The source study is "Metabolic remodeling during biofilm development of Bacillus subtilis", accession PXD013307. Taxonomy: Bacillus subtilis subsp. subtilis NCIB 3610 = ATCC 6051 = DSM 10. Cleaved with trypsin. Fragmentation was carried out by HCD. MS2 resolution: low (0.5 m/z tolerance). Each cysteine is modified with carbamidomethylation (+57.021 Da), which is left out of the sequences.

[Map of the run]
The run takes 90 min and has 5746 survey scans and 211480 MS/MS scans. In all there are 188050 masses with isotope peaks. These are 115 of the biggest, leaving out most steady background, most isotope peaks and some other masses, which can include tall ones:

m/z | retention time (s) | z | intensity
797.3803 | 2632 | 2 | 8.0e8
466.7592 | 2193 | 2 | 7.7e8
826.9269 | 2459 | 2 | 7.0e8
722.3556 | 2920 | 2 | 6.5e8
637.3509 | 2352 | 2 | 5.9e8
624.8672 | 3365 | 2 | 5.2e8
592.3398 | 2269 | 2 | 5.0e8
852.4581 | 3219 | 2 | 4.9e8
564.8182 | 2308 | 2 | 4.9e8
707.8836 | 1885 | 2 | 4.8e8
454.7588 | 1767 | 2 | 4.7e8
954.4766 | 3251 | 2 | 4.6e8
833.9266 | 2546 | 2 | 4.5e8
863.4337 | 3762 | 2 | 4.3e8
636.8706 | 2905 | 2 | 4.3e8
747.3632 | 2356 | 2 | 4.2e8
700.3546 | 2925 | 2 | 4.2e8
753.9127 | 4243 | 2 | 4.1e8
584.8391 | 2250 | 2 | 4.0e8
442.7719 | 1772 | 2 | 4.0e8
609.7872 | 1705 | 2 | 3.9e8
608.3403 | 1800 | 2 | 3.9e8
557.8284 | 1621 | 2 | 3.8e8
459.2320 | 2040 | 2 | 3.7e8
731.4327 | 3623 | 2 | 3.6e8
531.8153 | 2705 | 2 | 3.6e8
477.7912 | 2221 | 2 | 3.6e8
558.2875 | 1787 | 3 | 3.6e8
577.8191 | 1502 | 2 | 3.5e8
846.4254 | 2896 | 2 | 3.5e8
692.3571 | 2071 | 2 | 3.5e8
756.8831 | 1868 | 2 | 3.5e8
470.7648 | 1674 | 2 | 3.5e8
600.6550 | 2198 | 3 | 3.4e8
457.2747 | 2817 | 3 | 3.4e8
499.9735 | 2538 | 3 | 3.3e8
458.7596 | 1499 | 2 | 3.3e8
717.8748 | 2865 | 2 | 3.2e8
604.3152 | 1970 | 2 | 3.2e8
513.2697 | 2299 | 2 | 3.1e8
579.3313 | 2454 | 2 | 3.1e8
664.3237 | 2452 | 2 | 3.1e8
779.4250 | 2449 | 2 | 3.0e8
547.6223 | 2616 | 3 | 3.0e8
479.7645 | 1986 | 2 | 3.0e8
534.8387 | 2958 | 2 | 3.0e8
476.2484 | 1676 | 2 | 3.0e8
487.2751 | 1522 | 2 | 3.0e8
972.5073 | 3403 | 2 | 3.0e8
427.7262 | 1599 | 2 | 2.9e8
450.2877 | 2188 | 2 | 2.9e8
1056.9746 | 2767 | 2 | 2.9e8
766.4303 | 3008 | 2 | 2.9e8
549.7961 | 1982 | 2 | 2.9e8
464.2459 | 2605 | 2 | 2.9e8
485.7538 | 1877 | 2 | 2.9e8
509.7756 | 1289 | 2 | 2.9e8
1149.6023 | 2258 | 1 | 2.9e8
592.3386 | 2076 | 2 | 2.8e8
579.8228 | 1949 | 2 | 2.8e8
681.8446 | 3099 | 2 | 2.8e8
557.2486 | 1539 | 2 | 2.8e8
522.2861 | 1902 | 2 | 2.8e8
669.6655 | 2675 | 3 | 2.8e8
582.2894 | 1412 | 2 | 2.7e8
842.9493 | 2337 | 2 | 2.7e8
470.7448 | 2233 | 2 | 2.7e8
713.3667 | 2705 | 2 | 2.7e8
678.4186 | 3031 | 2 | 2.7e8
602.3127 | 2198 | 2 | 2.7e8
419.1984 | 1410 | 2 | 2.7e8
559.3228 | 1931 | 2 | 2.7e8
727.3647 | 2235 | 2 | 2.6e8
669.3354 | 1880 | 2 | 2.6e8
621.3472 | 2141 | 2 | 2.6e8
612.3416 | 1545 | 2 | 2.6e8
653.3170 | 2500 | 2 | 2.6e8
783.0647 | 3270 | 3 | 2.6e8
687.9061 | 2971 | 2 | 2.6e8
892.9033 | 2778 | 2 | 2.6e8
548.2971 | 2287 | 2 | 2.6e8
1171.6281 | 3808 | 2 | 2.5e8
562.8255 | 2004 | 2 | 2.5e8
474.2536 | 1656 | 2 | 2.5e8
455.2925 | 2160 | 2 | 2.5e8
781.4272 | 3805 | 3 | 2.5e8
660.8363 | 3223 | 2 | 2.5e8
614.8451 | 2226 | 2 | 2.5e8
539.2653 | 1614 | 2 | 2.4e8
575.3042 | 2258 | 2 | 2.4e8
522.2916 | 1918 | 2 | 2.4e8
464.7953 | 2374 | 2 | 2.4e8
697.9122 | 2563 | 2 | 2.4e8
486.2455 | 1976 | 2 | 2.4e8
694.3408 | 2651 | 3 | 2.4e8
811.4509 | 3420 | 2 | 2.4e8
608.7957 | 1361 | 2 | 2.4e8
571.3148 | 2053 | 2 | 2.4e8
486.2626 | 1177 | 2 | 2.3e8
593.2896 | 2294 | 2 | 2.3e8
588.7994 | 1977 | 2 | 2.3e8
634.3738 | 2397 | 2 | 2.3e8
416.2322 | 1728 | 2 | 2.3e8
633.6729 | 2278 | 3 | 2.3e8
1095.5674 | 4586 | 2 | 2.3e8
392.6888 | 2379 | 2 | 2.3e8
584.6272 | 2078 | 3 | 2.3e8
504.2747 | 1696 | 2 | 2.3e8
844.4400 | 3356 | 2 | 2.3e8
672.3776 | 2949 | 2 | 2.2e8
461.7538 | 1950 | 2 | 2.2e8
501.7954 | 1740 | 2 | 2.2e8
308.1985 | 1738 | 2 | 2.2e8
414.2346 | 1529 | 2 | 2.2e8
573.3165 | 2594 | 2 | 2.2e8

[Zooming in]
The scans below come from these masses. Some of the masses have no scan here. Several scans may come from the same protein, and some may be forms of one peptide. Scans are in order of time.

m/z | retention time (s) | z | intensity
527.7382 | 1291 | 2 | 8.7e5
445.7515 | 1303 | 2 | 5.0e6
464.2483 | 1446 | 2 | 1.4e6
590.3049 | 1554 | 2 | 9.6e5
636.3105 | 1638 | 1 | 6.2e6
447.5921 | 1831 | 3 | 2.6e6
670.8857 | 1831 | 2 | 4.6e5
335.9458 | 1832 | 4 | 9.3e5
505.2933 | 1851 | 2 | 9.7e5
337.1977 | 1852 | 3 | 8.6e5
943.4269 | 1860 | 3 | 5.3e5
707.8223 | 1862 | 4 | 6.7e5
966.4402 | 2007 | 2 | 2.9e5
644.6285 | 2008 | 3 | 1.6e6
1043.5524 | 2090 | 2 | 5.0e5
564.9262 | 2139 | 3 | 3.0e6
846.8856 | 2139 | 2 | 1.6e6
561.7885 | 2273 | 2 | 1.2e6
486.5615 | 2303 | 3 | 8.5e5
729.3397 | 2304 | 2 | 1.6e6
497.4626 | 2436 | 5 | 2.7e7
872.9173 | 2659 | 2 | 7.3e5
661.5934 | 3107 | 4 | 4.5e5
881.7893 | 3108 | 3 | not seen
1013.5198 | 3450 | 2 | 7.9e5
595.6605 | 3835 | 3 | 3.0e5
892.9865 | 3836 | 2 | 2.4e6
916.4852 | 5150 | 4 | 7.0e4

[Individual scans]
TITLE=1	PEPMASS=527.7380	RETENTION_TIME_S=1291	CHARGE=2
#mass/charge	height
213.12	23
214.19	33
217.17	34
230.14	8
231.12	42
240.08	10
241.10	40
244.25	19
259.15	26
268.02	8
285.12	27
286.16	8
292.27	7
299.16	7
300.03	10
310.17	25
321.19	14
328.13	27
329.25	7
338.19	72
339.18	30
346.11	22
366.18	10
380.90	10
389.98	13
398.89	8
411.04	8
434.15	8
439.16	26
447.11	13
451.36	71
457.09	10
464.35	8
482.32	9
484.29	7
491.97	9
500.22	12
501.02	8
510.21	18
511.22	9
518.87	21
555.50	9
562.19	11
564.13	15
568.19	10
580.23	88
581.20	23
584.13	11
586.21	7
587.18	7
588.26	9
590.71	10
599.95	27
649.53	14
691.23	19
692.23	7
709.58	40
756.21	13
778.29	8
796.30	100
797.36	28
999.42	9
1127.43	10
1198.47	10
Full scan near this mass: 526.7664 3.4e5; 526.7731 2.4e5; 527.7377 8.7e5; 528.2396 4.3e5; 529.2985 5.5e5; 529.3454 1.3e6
Fragment matches: 338.19 is y(2) | 451.36 is y(3) | 580.23 is y(4) | 709.58 is y(5) | 796.30 is y(6) | 398.89 is y(6)^2 | 259.15 is b(2) | 346.11 is b(3) | 321.19 is y(2)-NH3 | 778.29 is y(6)-H2O | 241.10 is b(2)-H2O | 328.13 is b(3)-H2O | 457.09 is b(4)-H2O | 586.21 is b(5)-H2O | 587.18 is b(5)-NH3 | 231.12 is a(2) | 518.87 is prec-H2O^2 | 581.20 is y(4) isotope | 797.36 is y(6) isotope
Call: EESEELYR
Confidence: firm, 99%
From: Putative hydrolase MhqD (mhqD, O34842)

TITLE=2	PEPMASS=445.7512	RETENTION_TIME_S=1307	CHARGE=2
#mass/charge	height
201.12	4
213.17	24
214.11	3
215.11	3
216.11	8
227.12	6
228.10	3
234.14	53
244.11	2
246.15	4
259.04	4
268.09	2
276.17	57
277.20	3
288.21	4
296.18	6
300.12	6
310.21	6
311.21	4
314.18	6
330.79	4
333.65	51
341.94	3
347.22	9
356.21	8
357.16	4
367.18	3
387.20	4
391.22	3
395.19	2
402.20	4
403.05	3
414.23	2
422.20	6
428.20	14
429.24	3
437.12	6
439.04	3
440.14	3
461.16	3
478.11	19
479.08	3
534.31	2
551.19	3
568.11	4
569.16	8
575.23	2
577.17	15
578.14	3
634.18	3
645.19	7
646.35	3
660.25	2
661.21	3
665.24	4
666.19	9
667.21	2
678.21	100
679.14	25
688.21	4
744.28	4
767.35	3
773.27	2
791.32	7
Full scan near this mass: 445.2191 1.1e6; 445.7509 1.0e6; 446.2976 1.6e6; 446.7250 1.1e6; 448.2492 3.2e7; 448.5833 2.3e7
Fragment matches: 276.17 is y(2) | 391.22 is y(3) | 478.11 is y(4) | 577.17 is y(5) | 678.21 is y(6) | 791.32 is y(7) | 213.17 is b(2) | 314.18 is b(3) | 259.04 is y(2)-NH3 | 660.25 is y(6)-H2O | 661.21 is y(6)-NH3 | 773.27 is y(7)-H2O | 296.18 is b(3)-H2O | 395.19 is b(4)-H2O | 479.08 is y(4) isotope | 578.14 is y(5) isotope | 679.14 is y(6) isotope
Call: VITVSDTR
Confidence: firm, 99%
From: Molybdenum cofactor biosynthesis protein B (moaB, O34457)

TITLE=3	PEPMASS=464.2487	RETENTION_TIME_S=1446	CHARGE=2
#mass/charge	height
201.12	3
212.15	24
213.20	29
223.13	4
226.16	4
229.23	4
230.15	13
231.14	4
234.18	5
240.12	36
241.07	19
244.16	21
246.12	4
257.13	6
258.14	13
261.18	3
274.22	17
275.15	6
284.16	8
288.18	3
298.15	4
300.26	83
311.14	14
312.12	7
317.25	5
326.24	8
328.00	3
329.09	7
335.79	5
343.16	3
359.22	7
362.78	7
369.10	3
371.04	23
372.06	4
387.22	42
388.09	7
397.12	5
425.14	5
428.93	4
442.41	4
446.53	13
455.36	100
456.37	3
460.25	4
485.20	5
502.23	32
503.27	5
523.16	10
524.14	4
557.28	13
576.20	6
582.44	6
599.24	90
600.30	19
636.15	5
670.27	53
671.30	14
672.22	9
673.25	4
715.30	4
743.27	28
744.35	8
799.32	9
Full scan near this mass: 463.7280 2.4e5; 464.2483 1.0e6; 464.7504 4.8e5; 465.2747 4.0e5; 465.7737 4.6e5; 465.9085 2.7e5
Fragment matches: 274.22 is y(2) | 387.22 is y(3) | 502.23 is y(4) | 599.24 is y(5) | 300.26 is y(5)^2 | 670.27 is y(6) | 799.32 is y(7) | 258.14 is b(2) | 329.09 is b(3) | 257.13 is y(2)-NH3 | 485.20 is y(4)-NH3 | 240.12 is b(2)-H2O | 311.14 is b(3)-H2O | 523.16 is b(5)-H2O | 636.15 is b(6)-H2O | 230.15 is a(2) | 455.36 is prec-H2O^2 | 388.09 is y(3) isotope | 503.27 is y(4) isotope | 600.30 is y(5) isotope | 671.30 is y(6) isotope
Call: QEAPDIVR
Confidence: firm, 99%
From: Molybdenum cofactor biosynthesis protein B (moaB, O34457)

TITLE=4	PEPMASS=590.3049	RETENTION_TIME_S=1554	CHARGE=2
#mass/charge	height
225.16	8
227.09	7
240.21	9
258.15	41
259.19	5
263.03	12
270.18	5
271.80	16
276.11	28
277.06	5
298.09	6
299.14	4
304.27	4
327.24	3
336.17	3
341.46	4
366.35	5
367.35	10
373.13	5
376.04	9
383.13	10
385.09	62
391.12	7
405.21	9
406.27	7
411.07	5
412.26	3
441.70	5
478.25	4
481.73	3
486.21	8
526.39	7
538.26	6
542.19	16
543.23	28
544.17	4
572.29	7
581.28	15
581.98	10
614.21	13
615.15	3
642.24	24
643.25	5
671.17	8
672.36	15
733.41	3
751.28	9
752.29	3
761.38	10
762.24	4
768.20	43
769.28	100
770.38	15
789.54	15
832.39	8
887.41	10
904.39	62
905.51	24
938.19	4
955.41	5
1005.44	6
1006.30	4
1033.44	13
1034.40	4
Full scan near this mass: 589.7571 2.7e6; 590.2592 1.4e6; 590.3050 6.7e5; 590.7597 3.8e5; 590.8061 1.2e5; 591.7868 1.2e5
Fragment matches: 276.11 is y(2) | 391.12 is y(3) | 538.26 is y(4) | 270.18 is b(2) | 486.21 is b(4) | 543.23 is b(5) | 642.24 is b(6) | 904.39 is b(8) | 1033.44 is b(9) | 258.15 is y(2)-H2O | 373.13 is y(3)-H2O | 887.41 is b(8)-NH3 | 761.38 is a(7) | 581.28 is prec-H2O^2 | 544.17 is b(5) isotope | 643.25 is b(6) isotope | 905.51 is b(8) isotope | 1034.40 is b(9) isotope
Call: RLSEGVFDEK
Confidence: firm, 99%
From: Putative hydrolase MhqD (mhqD, O34842)

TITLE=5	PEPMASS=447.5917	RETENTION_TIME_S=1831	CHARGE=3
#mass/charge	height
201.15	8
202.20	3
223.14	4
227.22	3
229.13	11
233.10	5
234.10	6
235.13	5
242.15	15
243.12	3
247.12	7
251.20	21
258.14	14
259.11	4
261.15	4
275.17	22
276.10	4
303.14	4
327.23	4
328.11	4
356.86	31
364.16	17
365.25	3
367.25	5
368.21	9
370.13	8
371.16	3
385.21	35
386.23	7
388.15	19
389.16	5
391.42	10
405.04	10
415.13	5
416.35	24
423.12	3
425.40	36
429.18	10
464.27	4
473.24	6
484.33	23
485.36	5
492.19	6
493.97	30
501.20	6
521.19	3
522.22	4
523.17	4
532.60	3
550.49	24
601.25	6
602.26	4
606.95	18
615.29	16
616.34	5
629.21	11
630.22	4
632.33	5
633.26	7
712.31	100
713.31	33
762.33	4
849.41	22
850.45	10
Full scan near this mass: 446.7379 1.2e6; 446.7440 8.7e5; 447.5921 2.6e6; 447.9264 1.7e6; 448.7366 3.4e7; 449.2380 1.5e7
Fragment matches: 385.21 is y(3) | 484.33 is y(4) | 615.29 is y(5) | 712.31 is y(6) | 356.86 is y(6)^2 | 849.41 is y(7) | 425.40 is y(7)^2 | 493.97 is y(8)^2 | 550.49 is y(9)^2 | 606.95 is y(10)^2 | 405.04 is y(10)^3 | 242.15 is b(3) | 492.19 is b(5) | 629.21 is b(6) | 364.16 is b(7)^2 | 429.18 is b(8)^2 | 368.21 is y(3)-NH3 | 386.23 is y(3) isotope | 485.36 is y(4) isotope | 616.34 is y(5) isotope | 630.22 is b(6) isotope | 713.31 is y(6) isotope | 850.45 is y(7) isotope
Call: GAILHHPMVPIR
Confidence: firm, 99%
From: Putative hydrolase MhqD (mhqD, O34842)

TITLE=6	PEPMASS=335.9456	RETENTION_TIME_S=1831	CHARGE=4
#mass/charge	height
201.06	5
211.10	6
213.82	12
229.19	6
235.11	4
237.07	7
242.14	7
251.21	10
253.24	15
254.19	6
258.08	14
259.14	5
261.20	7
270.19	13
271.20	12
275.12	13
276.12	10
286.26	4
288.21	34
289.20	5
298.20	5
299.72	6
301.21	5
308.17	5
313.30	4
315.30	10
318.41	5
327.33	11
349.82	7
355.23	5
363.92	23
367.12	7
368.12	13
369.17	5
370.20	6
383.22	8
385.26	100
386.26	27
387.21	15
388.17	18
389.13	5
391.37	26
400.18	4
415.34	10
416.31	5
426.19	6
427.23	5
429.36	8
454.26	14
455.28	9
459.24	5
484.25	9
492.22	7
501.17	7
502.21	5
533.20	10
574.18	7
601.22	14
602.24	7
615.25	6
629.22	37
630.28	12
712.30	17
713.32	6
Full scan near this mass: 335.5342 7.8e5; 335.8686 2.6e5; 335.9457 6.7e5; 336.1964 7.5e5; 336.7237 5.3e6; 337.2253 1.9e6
The same neutral mass as scan 5, in a different charge state and at about the same time. Recurring here: scan 5's b(3), b(5), b(6), b(7)^2, y(3), y(4), y(5) and y(6).
Fragment matches: 288.21 is y(2) | 385.26 is y(3) | 484.25 is y(4) | 615.25 is y(5) | 712.30 is y(6) | 242.14 is b(3) | 355.23 is b(4) | 492.22 is b(5) | 629.22 is b(6) | 315.30 is b(6)^2 | 363.92 is b(7)^2 | 270.19 is y(2)-H2O | 368.12 is y(3)-NH3 | 369.17 is y(3)-NH3 isotope | 386.26 is y(3) isotope | 630.28 is b(6) isotope | 713.32 is y(6) isotope
Call: GAILHHPMVPIR
Confidence: firm, 99%
From: Putative hydrolase MhqD (mhqD, O34842)

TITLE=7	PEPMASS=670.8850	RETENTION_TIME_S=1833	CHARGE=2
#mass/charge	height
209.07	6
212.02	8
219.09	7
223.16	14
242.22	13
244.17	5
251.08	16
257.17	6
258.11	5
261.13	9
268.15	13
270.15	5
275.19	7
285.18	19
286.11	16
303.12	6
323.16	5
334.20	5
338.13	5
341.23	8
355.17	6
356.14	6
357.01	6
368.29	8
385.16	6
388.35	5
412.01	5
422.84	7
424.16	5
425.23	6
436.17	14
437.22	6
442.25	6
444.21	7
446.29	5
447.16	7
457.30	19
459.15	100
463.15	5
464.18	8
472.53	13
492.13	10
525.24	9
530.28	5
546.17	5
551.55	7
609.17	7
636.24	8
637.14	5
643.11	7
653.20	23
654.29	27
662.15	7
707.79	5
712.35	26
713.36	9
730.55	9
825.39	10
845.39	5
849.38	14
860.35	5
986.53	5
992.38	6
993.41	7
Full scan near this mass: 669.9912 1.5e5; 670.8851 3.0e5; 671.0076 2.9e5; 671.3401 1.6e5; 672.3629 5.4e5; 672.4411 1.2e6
Same neutral mass as scan 6, at another charge and at about the same time. Shared peaks include scan 6's b(3), b(4), b(5), y(3) and y(6).
Fragment matches: 385.16 is y(3) | 712.35 is y(6) | 849.38 is y(7) | 986.53 is y(8) | 242.22 is b(3) | 355.17 is b(4) | 492.13 is b(5) | 270.15 is y(2)-H2O | 368.29 is y(3)-NH3 | 464.18 is a(5) | 713.36 is y(6) isotope
Call: GAILHHPMVPIR
Confidence: good, 90%
From: Putative hydrolase MhqD (mhqD, O34842)

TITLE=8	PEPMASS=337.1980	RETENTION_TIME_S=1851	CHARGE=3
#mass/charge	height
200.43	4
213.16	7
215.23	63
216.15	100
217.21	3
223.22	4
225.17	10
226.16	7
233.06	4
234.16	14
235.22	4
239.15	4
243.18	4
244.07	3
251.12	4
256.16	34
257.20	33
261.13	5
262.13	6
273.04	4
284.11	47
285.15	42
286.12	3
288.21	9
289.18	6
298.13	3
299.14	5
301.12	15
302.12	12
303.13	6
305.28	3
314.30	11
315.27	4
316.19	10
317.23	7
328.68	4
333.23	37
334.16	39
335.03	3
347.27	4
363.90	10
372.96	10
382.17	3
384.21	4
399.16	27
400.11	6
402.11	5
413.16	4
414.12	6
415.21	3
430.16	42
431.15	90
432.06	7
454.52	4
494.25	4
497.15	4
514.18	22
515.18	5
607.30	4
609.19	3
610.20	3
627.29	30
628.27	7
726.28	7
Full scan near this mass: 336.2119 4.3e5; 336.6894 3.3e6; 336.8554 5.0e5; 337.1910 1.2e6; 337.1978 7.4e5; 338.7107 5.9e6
Fragment matches: 262.13 is y(2) | 399.16 is y(3) | 514.18 is y(4) | 627.29 is y(5) | 314.30 is y(5)^2 | 726.28 is y(6) | 363.90 is y(6)^2 | 284.11 is b(3) | 256.16 is a(3) | 400.11 is y(3) isotope | 515.18 is y(4) isotope | 628.27 is y(5) isotope
Call: GLIVLDHSR
Confidence: good, 95%
From: Putative triphosphatase YjbK (yjbK, O31609)

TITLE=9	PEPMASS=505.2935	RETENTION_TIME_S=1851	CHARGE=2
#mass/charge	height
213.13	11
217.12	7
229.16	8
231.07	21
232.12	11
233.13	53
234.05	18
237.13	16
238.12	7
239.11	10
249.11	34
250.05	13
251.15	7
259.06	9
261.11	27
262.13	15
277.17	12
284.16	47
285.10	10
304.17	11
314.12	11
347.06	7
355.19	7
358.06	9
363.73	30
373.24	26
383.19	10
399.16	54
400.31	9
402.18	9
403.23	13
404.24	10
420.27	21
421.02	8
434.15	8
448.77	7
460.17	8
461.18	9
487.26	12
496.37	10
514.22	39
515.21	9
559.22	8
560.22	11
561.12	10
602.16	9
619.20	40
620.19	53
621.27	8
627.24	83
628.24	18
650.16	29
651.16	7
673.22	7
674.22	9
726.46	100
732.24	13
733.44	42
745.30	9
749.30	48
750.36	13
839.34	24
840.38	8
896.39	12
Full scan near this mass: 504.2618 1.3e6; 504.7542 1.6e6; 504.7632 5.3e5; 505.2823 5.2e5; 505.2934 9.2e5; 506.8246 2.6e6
The same neutral mass as scan 8, at another charge and at about the same time. The peaks in common include that scan's b(3), y(2), y(3), y(4), y(5), y(5)^2, y(6) and y(6)^2.
Fragment matches: 262.13 is y(2) | 399.16 is y(3) | 514.22 is y(4) | 627.24 is y(5) | 314.12 is y(5)^2 | 726.46 is y(6) | 363.73 is y(6)^2 | 839.34 is y(7) | 420.27 is y(7)^2 | 284.16 is b(3) | 383.19 is b(4) | 400.31 is y(3) isotope | 515.21 is y(4) isotope | 628.24 is y(5) isotope | 840.38 is y(7) isotope
Call: GLIVLDHSR
Confidence: firm, 98%
From: Putative triphosphatase YjbK (yjbK, O31609)

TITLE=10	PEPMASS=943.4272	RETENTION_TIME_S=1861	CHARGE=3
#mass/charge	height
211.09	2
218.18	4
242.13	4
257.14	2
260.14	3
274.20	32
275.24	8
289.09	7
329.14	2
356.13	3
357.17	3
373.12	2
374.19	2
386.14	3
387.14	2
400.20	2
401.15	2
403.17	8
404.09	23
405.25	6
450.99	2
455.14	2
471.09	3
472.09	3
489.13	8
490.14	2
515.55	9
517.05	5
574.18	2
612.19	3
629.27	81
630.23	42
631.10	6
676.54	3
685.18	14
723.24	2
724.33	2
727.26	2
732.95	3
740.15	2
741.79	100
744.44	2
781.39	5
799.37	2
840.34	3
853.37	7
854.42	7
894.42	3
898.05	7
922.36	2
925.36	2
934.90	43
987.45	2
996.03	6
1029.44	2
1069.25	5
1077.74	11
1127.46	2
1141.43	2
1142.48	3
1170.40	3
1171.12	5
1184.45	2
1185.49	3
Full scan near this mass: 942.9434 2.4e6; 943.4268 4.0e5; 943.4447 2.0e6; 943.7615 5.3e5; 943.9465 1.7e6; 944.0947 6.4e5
Fragment matches: 374.19 is y(3) | 840.34 is y(7) | 781.39 is y(14)^2 | 996.03 is y(17)^2 | 1077.74 is y(18)^2 | 260.14 is b(3) | 489.13 is b(6) | 685.18 is y(6)-H2O | 515.55 is y(14)-H2O^3 | 242.13 is b(3)-H2O | 400.20 is b(5)-H2O | 490.14 is b(6) isotope
Call: DSGASASVYWQDGGHQLTQHEAEQAR
Confidence: good, 90%
From: Putative hydrolase MhqD (mhqD, O34842)

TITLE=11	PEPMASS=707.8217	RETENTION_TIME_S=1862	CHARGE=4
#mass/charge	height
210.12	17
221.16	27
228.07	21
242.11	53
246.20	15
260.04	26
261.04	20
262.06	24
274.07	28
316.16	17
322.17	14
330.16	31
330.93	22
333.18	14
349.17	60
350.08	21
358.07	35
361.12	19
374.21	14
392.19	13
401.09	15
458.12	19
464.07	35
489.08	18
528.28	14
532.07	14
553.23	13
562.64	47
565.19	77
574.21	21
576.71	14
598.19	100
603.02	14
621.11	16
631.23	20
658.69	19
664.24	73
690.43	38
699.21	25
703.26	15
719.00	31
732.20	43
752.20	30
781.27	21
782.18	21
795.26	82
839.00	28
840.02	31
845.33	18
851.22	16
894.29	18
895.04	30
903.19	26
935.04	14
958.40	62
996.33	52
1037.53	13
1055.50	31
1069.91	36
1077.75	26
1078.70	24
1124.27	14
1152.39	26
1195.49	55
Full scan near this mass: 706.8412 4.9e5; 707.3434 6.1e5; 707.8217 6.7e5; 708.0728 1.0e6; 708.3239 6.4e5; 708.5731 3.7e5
The same neutral mass as scan 10, in a different charge state and at about the same time. Recurring here: scan 10's b(3), b(6), y(3), y(17)^2 and y(18)^2.
Fragment matches: 246.20 is y(2) | 374.21 is y(3) | 574.21 is y(5) | 703.26 is y(6) | 839.00 is y(15)^2 | 903.19 is y(16)^2 | 996.33 is y(17)^2 | 1077.75 is y(18)^2 | 719.00 is y(18)^3 | 260.04 is b(3) | 489.08 is b(6) | 1152.39 is b(11) | 228.07 is y(2)-H2O | 242.11 is b(3)-H2O
Call: DSGASASVYWQDGGHQLTQHEAEQAR
Confidence: firm, 99%
From: Putative hydrolase MhqD (mhqD, O34842)

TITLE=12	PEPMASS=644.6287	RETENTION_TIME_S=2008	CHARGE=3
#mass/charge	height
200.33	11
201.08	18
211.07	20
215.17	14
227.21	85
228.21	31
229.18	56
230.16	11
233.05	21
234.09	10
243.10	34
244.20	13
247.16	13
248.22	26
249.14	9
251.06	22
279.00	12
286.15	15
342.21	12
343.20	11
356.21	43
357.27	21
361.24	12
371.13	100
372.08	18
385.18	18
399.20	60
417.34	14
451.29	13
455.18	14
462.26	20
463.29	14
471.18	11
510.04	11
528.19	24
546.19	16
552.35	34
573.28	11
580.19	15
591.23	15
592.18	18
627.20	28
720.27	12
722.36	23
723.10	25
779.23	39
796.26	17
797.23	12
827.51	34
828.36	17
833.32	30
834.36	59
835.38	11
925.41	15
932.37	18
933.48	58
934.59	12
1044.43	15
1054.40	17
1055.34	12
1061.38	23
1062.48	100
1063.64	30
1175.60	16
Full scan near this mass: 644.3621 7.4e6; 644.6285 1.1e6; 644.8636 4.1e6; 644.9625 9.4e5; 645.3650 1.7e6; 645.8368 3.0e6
Relative to scan 1, this peptide measures about 877.40 Da heavier. Recurring here: scan 1's y(3), y(4) and y(6).
Fragment matches: 451.29 is y(3) | 580.19 is y(4) | 796.26 is y(6) | 925.41 is y(7) | 1054.40 is y(8) | 528.19 is y(8)^2 | 592.18 is y(9)^2 | 779.23 is y(12)^2 | 827.51 is y(13)^2 | 552.35 is y(13)^3 | 279.00 is b(2) | 471.18 is b(4)-H2O | 251.06 is a(2) | 722.36 is y(11)^2 or a(6) | 1055.34 is y(8) isotope
Call: YDPLCTKEESEELYR
Confidence: firm, 99%
From: Putative hydrolase MhqD (mhqD, O34842)

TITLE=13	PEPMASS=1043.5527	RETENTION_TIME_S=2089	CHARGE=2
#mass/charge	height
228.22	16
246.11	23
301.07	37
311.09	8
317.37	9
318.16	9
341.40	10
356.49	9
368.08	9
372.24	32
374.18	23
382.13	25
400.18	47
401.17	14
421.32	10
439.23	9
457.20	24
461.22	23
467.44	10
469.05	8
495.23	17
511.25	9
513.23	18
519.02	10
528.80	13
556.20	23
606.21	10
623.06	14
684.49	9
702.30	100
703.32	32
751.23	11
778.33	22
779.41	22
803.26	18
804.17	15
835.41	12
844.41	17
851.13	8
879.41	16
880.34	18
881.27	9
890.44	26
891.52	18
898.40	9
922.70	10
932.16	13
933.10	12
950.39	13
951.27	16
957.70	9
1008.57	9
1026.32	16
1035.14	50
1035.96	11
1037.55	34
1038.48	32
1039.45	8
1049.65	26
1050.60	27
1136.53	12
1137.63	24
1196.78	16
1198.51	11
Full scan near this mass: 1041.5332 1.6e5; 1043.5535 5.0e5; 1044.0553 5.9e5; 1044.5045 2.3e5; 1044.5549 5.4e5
Fragment matches: 246.11 is y(2) | 374.18 is y(4) | 461.22 is y(5) | 702.30 is y(8) | 803.26 is y(9) | 890.44 is y(10) | 1037.55 is y(11) | 1136.53 is y(12) | 301.07 is b(4) | 400.18 is b(5) | 513.23 is b(6) | 778.33 is b(8) | 879.41 is b(9) | 950.39 is b(10) | 1049.65 is b(11) | 382.13 is b(5)-H2O | 495.23 is b(6)-H2O | 372.24 is a(5) | 401.17 is b(5) isotope | 703.32 is y(8) isotope | 891.52 is y(10) isotope
Call: ATAGVIQHTAVFSTPGSSGAVK
Confidence: firm, 99%
From: Molybdenum cofactor biosynthesis protein B (moaB, O34457)

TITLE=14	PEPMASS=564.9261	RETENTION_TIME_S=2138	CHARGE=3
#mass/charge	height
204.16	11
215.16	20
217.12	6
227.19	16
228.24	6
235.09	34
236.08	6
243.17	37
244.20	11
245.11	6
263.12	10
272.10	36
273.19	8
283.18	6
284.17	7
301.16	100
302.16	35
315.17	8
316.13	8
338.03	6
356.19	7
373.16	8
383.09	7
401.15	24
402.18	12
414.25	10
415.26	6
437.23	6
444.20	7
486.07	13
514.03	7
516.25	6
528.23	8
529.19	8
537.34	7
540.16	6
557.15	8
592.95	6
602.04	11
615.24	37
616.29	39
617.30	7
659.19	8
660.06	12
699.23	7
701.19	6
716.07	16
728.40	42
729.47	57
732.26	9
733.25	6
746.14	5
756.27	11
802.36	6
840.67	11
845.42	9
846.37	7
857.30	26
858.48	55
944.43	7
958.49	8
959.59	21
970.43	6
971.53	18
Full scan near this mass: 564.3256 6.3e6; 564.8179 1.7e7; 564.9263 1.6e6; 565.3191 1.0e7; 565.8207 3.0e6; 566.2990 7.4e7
Fragment matches: 802.36 is y(6) | 537.34 is y(9)^2 | 602.04 is y(10)^2 | 659.19 is y(11)^2 | 716.07 is y(12)^2 | 263.12 is b(2) | 272.10 is y(2)-NH3 | 528.23 is y(9)-H2O^2 | 437.23 is b(8)-H2O^2 | 235.09 is a(2)
Call: DFIDEAAETHQFNR
Confidence: good, 90%
From: Putative hydrolase MhqD (mhqD, O34842)

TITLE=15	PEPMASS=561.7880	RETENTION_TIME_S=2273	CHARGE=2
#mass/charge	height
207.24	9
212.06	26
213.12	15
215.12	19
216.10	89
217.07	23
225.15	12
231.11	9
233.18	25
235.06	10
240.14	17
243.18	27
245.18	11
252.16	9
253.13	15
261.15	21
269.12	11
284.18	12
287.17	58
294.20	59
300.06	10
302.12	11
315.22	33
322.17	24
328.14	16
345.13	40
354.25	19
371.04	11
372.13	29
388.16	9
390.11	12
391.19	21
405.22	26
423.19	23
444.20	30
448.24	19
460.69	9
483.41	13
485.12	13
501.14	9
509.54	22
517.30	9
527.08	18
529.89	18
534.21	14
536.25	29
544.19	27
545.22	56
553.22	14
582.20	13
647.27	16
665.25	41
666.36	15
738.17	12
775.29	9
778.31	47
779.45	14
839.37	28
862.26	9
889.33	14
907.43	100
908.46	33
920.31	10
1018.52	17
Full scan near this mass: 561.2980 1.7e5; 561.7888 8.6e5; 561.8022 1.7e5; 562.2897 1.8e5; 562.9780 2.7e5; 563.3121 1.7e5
Fragment matches: 294.20 is y(2) | 423.19 is y(3) | 536.25 is y(4) | 665.25 is y(5) | 778.31 is y(6) | 907.43 is y(7) | 216.10 is b(2) | 345.13 is b(3) | 405.22 is y(3)-H2O | 647.27 is y(5)-H2O | 1018.52 is y(8)-NH3 | 328.14 is b(3)-NH3 | 666.36 is y(5) isotope | 779.45 is y(6) isotope | 908.46 is y(7) isotope
Call: SQEIEIEFK
Confidence: firm, 99%
From: Putative triphosphatase YjbK (yjbK, O31609)

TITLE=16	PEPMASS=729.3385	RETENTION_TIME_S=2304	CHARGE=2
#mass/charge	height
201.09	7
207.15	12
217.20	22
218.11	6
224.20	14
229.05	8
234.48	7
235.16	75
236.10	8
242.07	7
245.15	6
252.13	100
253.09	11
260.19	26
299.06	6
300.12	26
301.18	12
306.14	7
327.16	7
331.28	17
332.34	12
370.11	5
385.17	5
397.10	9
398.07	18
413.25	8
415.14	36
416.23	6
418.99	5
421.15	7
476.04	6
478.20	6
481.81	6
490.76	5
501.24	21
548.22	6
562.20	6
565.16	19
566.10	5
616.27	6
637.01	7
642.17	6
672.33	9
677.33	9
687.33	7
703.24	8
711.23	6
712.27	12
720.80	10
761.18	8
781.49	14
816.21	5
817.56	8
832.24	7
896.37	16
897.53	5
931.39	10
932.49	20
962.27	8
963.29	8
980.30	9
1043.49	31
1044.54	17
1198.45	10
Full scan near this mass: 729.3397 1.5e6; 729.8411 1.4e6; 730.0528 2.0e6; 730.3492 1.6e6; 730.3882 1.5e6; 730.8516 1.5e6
Fragment matches: 260.19 is y(2) | 331.28 is y(3) | 478.20 is y(4) | 781.49 is y(7) | 896.37 is y(8) | 1043.49 is y(9) | 672.33 is y(11)^2 | 252.13 is b(2) | 415.14 is b(3) | 562.20 is b(4) | 677.33 is b(5) | 980.30 is b(8) | 1198.45 is b(10) | 548.22 is y(5)-NH3 | 235.16 is b(2)-NH3 | 397.10 is b(3)-H2O | 398.07 is b(3)-NH3 | 761.18 is b(6)-NH3 | 962.27 is b(8)-H2O | 963.29 is b(8)-NH3 | 224.20 is a(2) | 416.23 is b(3) isotope | 897.53 is y(8) isotope | 1044.54 is y(9) isotope
Call: NHYFDTDSFALK
Confidence: firm, 99%
From: Putative triphosphatase YjbK (yjbK, O31609)

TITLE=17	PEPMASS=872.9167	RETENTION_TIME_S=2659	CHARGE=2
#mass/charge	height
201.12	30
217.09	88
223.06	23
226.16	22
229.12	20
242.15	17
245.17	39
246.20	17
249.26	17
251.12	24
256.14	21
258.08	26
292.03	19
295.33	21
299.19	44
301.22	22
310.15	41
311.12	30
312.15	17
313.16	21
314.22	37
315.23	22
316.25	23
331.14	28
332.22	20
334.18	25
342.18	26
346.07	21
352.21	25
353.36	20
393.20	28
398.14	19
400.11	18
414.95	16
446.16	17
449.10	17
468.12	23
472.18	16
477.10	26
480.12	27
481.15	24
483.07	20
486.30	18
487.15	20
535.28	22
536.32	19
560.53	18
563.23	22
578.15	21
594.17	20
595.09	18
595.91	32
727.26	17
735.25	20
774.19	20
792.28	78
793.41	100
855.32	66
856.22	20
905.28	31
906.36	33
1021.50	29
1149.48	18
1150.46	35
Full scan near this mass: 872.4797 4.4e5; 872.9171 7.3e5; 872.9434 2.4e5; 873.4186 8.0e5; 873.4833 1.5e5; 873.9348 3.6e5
Fragment matches: 393.20 is y(3) | 735.25 is y(7) | 792.28 is y(8) | 905.28 is y(9) | 1149.48 is y(11) | 245.17 is b(2) | 595.91 is b(5) | 477.10 is b(4)-H2O | 578.15 is b(5)-H2O | 1150.46 is b(11)-H2O | 217.09 is a(2)
Call: MLSYTEDIGSAAIMSR
Confidence: good, 90%
From: Molybdenum cofactor biosynthesis protein B (moaB, O34457)

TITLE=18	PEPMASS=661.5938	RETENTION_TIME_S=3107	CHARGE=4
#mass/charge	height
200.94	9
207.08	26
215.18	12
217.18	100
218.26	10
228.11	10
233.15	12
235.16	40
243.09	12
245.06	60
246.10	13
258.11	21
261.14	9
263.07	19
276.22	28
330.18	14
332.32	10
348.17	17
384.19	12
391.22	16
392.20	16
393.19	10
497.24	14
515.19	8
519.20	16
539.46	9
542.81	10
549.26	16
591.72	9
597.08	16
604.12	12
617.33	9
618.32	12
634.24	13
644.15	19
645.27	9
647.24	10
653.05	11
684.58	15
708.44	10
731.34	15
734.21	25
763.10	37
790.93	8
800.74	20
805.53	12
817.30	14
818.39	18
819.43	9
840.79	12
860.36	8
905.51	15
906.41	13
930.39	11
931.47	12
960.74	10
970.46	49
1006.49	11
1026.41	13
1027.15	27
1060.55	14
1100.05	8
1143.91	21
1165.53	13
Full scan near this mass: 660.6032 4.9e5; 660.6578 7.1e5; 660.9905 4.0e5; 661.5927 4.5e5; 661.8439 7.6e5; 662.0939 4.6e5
Fragment matches: 276.22 is y(2) | 391.22 is y(3) | 519.20 is y(4) | 618.32 is y(5) | 731.34 is y(6) | 860.36 is y(7) | 1165.53 is y(10) | 708.44 is y(12)^2 | 805.53 is y(14)^2 | 840.79 is y(15)^2 | 905.51 is y(16)^2 | 970.46 is y(17)^2 | 1026.41 is y(18)^2 | 1100.05 is y(19)^2 | 763.10 is y(20)^3 | 245.06 is b(2) | 258.11 is y(2)-H2O | 217.18 is a(2) | 330.18 is a(3) | 1006.49 is y(8)-NH3 or a(9)
Call: LMISFLEEAGHHIAAYEIVKDEK
Confidence: firm, 99%
From: Molybdenum cofactor biosynthesis protein B (moaB, O34457)

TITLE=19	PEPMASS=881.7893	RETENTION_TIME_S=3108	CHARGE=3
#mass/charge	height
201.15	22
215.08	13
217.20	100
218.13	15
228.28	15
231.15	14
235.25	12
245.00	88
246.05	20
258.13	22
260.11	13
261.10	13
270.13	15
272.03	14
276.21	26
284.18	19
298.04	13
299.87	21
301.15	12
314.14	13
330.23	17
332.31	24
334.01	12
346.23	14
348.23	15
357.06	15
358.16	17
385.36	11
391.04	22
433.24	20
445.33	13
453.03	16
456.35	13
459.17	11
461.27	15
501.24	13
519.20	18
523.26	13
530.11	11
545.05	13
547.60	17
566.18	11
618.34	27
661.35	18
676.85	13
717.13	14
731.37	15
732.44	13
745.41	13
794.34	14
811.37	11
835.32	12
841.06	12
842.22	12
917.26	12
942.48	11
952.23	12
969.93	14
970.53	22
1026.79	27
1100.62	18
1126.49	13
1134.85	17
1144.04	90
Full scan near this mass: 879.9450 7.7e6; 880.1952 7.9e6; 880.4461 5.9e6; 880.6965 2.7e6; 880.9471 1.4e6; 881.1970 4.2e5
The same neutral mass as scan 18, at another charge and at about the same time. The peaks in common include that scan's b(2), y(2), y(3), y(4), y(5), y(6), y(15)^2 and y(18)^2.
Fragment matches: 276.21 is y(2) | 391.04 is y(3) | 519.20 is y(4) | 618.34 is y(5) | 731.37 is y(6) | 841.06 is y(15)^2 | 969.93 is y(17)^2 | 1026.79 is y(18)^2 | 1144.04 is y(20)^2 | 245.00 is b(2) | 358.16 is b(3) | 445.33 is b(4) | 258.13 is y(2)-H2O | 501.24 is y(4)-H2O | 217.20 is a(2) | 330.23 is a(3)
Call: LMISFLEEAGHHIAAYEIVKDEK
Confidence: firm, 99%
From: Molybdenum cofactor biosynthesis protein B (moaB, O34457)

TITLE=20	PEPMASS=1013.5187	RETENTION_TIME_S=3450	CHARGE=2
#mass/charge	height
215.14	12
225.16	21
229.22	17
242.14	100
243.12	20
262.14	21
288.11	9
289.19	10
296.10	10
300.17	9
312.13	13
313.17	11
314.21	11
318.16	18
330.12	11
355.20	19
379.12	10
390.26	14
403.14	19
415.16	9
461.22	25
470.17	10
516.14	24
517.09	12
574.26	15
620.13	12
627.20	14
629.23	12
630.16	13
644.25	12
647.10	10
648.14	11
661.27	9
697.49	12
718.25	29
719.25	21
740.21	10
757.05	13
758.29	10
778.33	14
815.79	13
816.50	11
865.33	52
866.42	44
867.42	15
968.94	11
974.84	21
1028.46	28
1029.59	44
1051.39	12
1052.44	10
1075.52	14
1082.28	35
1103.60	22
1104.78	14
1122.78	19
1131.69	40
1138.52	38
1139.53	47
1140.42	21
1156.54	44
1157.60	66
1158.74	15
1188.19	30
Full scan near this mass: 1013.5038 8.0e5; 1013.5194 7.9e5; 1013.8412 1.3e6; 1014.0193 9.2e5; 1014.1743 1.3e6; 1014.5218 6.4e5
Fragment matches: 289.19 is y(2) | 390.26 is y(3) | 461.22 is y(4) | 574.26 is y(5) | 661.27 is y(6) | 718.25 is y(7) | 865.33 is y(8) | 1028.46 is y(9) | 1156.54 is y(10) | 242.14 is b(2) | 355.20 is b(3) | 470.17 is b(4) | 1139.53 is y(10)-NH3 | 225.16 is b(2)-NH3 | 1140.42 is y(10)-NH3 isotope
Call: LQIDTDAIQYFGSLATNR
Confidence: firm, 99%
From: Putative triphosphatase YjbK (yjbK, O31609)

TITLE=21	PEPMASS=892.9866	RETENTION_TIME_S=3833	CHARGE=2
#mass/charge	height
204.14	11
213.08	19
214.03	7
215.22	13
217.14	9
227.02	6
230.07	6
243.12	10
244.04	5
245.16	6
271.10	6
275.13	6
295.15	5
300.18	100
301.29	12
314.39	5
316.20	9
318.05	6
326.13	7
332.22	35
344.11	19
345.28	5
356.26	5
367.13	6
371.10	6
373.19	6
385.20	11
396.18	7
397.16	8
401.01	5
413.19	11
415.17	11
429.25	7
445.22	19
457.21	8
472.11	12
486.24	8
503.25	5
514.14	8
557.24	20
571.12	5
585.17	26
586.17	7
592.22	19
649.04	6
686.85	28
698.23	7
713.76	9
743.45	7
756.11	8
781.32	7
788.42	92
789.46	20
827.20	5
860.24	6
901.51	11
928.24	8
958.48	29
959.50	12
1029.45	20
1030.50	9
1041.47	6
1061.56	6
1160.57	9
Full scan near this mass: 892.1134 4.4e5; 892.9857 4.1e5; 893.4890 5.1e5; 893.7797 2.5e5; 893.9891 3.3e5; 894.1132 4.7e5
Fragment matches: 204.14 is y(2) | 275.13 is y(3) | 332.22 is y(4) | 445.22 is y(5) | 592.22 is y(6) | 788.42 is y(8) | 901.51 is y(9) | 958.48 is y(10) | 1029.45 is y(11) | 1160.57 is y(12) | 686.85 is y(14)^2 | 743.45 is y(15)^2 | 300.18 is b(3) | 413.19 is b(4) | 396.18 is b(4)-NH3 | 385.20 is a(4) | 789.46 is y(8) isotope | 959.50 is y(10) isotope | 1030.50 is y(11) isotope
Call: GIELPDMAGLPVFIGAGK
Confidence: firm, 99%
From: Putative hydrolase MhqD (mhqD, O34842)

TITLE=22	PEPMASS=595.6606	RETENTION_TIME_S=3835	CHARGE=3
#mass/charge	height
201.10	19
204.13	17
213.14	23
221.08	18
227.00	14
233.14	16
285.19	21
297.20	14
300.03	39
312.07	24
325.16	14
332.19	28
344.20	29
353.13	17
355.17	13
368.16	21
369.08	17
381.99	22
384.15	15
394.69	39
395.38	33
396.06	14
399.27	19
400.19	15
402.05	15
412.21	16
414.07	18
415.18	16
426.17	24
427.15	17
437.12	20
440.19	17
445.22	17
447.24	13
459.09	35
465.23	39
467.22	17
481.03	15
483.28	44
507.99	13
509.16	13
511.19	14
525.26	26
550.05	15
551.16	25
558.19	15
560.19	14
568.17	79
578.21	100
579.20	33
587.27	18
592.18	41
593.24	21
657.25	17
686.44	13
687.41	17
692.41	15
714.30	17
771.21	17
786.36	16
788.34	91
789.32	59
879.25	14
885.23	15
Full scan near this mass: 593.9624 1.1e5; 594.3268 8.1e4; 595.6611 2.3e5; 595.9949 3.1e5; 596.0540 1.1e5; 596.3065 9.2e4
The same neutral mass as scan 21, in a different charge state and at about the same time. The peaks in common include that scan's b(3), y(2), y(4), y(5), y(6) and y(8).
Fragment matches: 204.13 is y(2) | 332.19 is y(4) | 445.22 is y(5) | 592.18 is y(6) | 788.34 is y(8) | 394.69 is y(8)^2 | 300.03 is b(3) | 593.24 is y(6) isotope | 789.32 is y(8) isotope
Call: GIELPDMAGLPVFIGAGK
Confidence: good, 90%
From: Putative hydrolase MhqD (mhqD, O34842)

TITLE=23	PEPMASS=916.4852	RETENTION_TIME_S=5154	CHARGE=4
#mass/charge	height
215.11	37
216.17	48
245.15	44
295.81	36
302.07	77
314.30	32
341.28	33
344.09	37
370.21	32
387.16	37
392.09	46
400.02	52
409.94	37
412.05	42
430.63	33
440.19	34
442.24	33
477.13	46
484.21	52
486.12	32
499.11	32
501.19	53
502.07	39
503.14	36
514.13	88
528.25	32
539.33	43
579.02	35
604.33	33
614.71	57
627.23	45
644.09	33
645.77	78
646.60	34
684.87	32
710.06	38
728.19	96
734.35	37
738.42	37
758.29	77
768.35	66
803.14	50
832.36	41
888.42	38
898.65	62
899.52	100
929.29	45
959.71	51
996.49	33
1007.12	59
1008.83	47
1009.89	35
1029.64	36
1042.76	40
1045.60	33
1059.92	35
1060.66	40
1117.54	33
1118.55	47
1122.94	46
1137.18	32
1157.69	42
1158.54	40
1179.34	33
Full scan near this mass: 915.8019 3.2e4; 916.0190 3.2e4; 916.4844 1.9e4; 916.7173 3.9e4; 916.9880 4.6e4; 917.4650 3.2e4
Fragment matches: no assignments
Call: unknown

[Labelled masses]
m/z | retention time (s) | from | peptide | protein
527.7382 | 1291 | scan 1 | EESEELYR | mhqD
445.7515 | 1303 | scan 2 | VITVSDTR | moaB
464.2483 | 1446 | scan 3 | QEAPDIVR | moaB
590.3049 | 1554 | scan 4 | RLSEGVFDEK | mhqD
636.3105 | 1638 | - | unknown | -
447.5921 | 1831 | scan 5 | GAILHHPMVPIR | mhqD
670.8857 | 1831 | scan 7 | GAILHHPMVPIR | mhqD
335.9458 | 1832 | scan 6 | GAILHHPMVPIR | mhqD
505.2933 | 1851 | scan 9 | GLIVLDHSR | yjbK
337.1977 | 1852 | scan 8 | GLIVLDHSR | yjbK
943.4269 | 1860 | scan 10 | DSGASASVYWQDGGHQLTQHEAEQAR | mhqD
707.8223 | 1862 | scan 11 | DSGASASVYWQDGGHQLTQHEAEQAR | mhqD
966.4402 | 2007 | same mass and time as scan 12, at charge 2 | YDPLCTKEESEELYR | mhqD
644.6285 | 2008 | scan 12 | YDPLCTKEESEELYR | mhqD
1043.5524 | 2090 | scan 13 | ATAGVIQHTAVFSTPGSSGAVK | moaB
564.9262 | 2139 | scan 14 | DFIDEAAETHQFNR | mhqD
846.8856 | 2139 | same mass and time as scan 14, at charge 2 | DFIDEAAETHQFNR | mhqD
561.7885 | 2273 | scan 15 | SQEIEIEFK | yjbK
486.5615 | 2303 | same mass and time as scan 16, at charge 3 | NHYFDTDSFALK | yjbK
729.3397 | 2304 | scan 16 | NHYFDTDSFALK | yjbK
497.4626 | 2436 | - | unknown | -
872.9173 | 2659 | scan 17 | MLSYTEDIGSAAIMSR | moaB
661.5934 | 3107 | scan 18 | LMISFLEEAGHHIAAYEIVKDEK | moaB
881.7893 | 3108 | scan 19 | LMISFLEEAGHHIAAYEIVKDEK | moaB
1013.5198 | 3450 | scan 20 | LQIDTDAIQYFGSLATNR | yjbK
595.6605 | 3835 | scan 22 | GIELPDMAGLPVFIGAGK | mhqD
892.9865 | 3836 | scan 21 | GIELPDMAGLPVFIGAGK | mhqD
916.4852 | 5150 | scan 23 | unknown | -

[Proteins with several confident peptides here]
- Scans 1, 4, 5, 6, 7, 10, 11, 12, 14, 21 and 22: 7 peptides of Putative hydrolase MhqD (mhqD, O34842). These scans cover residues 58-67, 78-91, 119-163 and 167-192 of its 200 residues.
- Scans 2, 3, 13, 17, 18 and 19: 5 peptides of Molybdenum cofactor biosynthesis protein B (moaB, O34457). These scans cover residues 8-15, 18-25, 35-57 and 111-148 of its 170 residues.
- Scans 8, 9, 15, 16 and 20: 4 peptides of Putative triphosphatase YjbK (yjbK, O31609). These scans cover residues 2-10, 37-48, 105-122 and 130-138 of its 190 residues.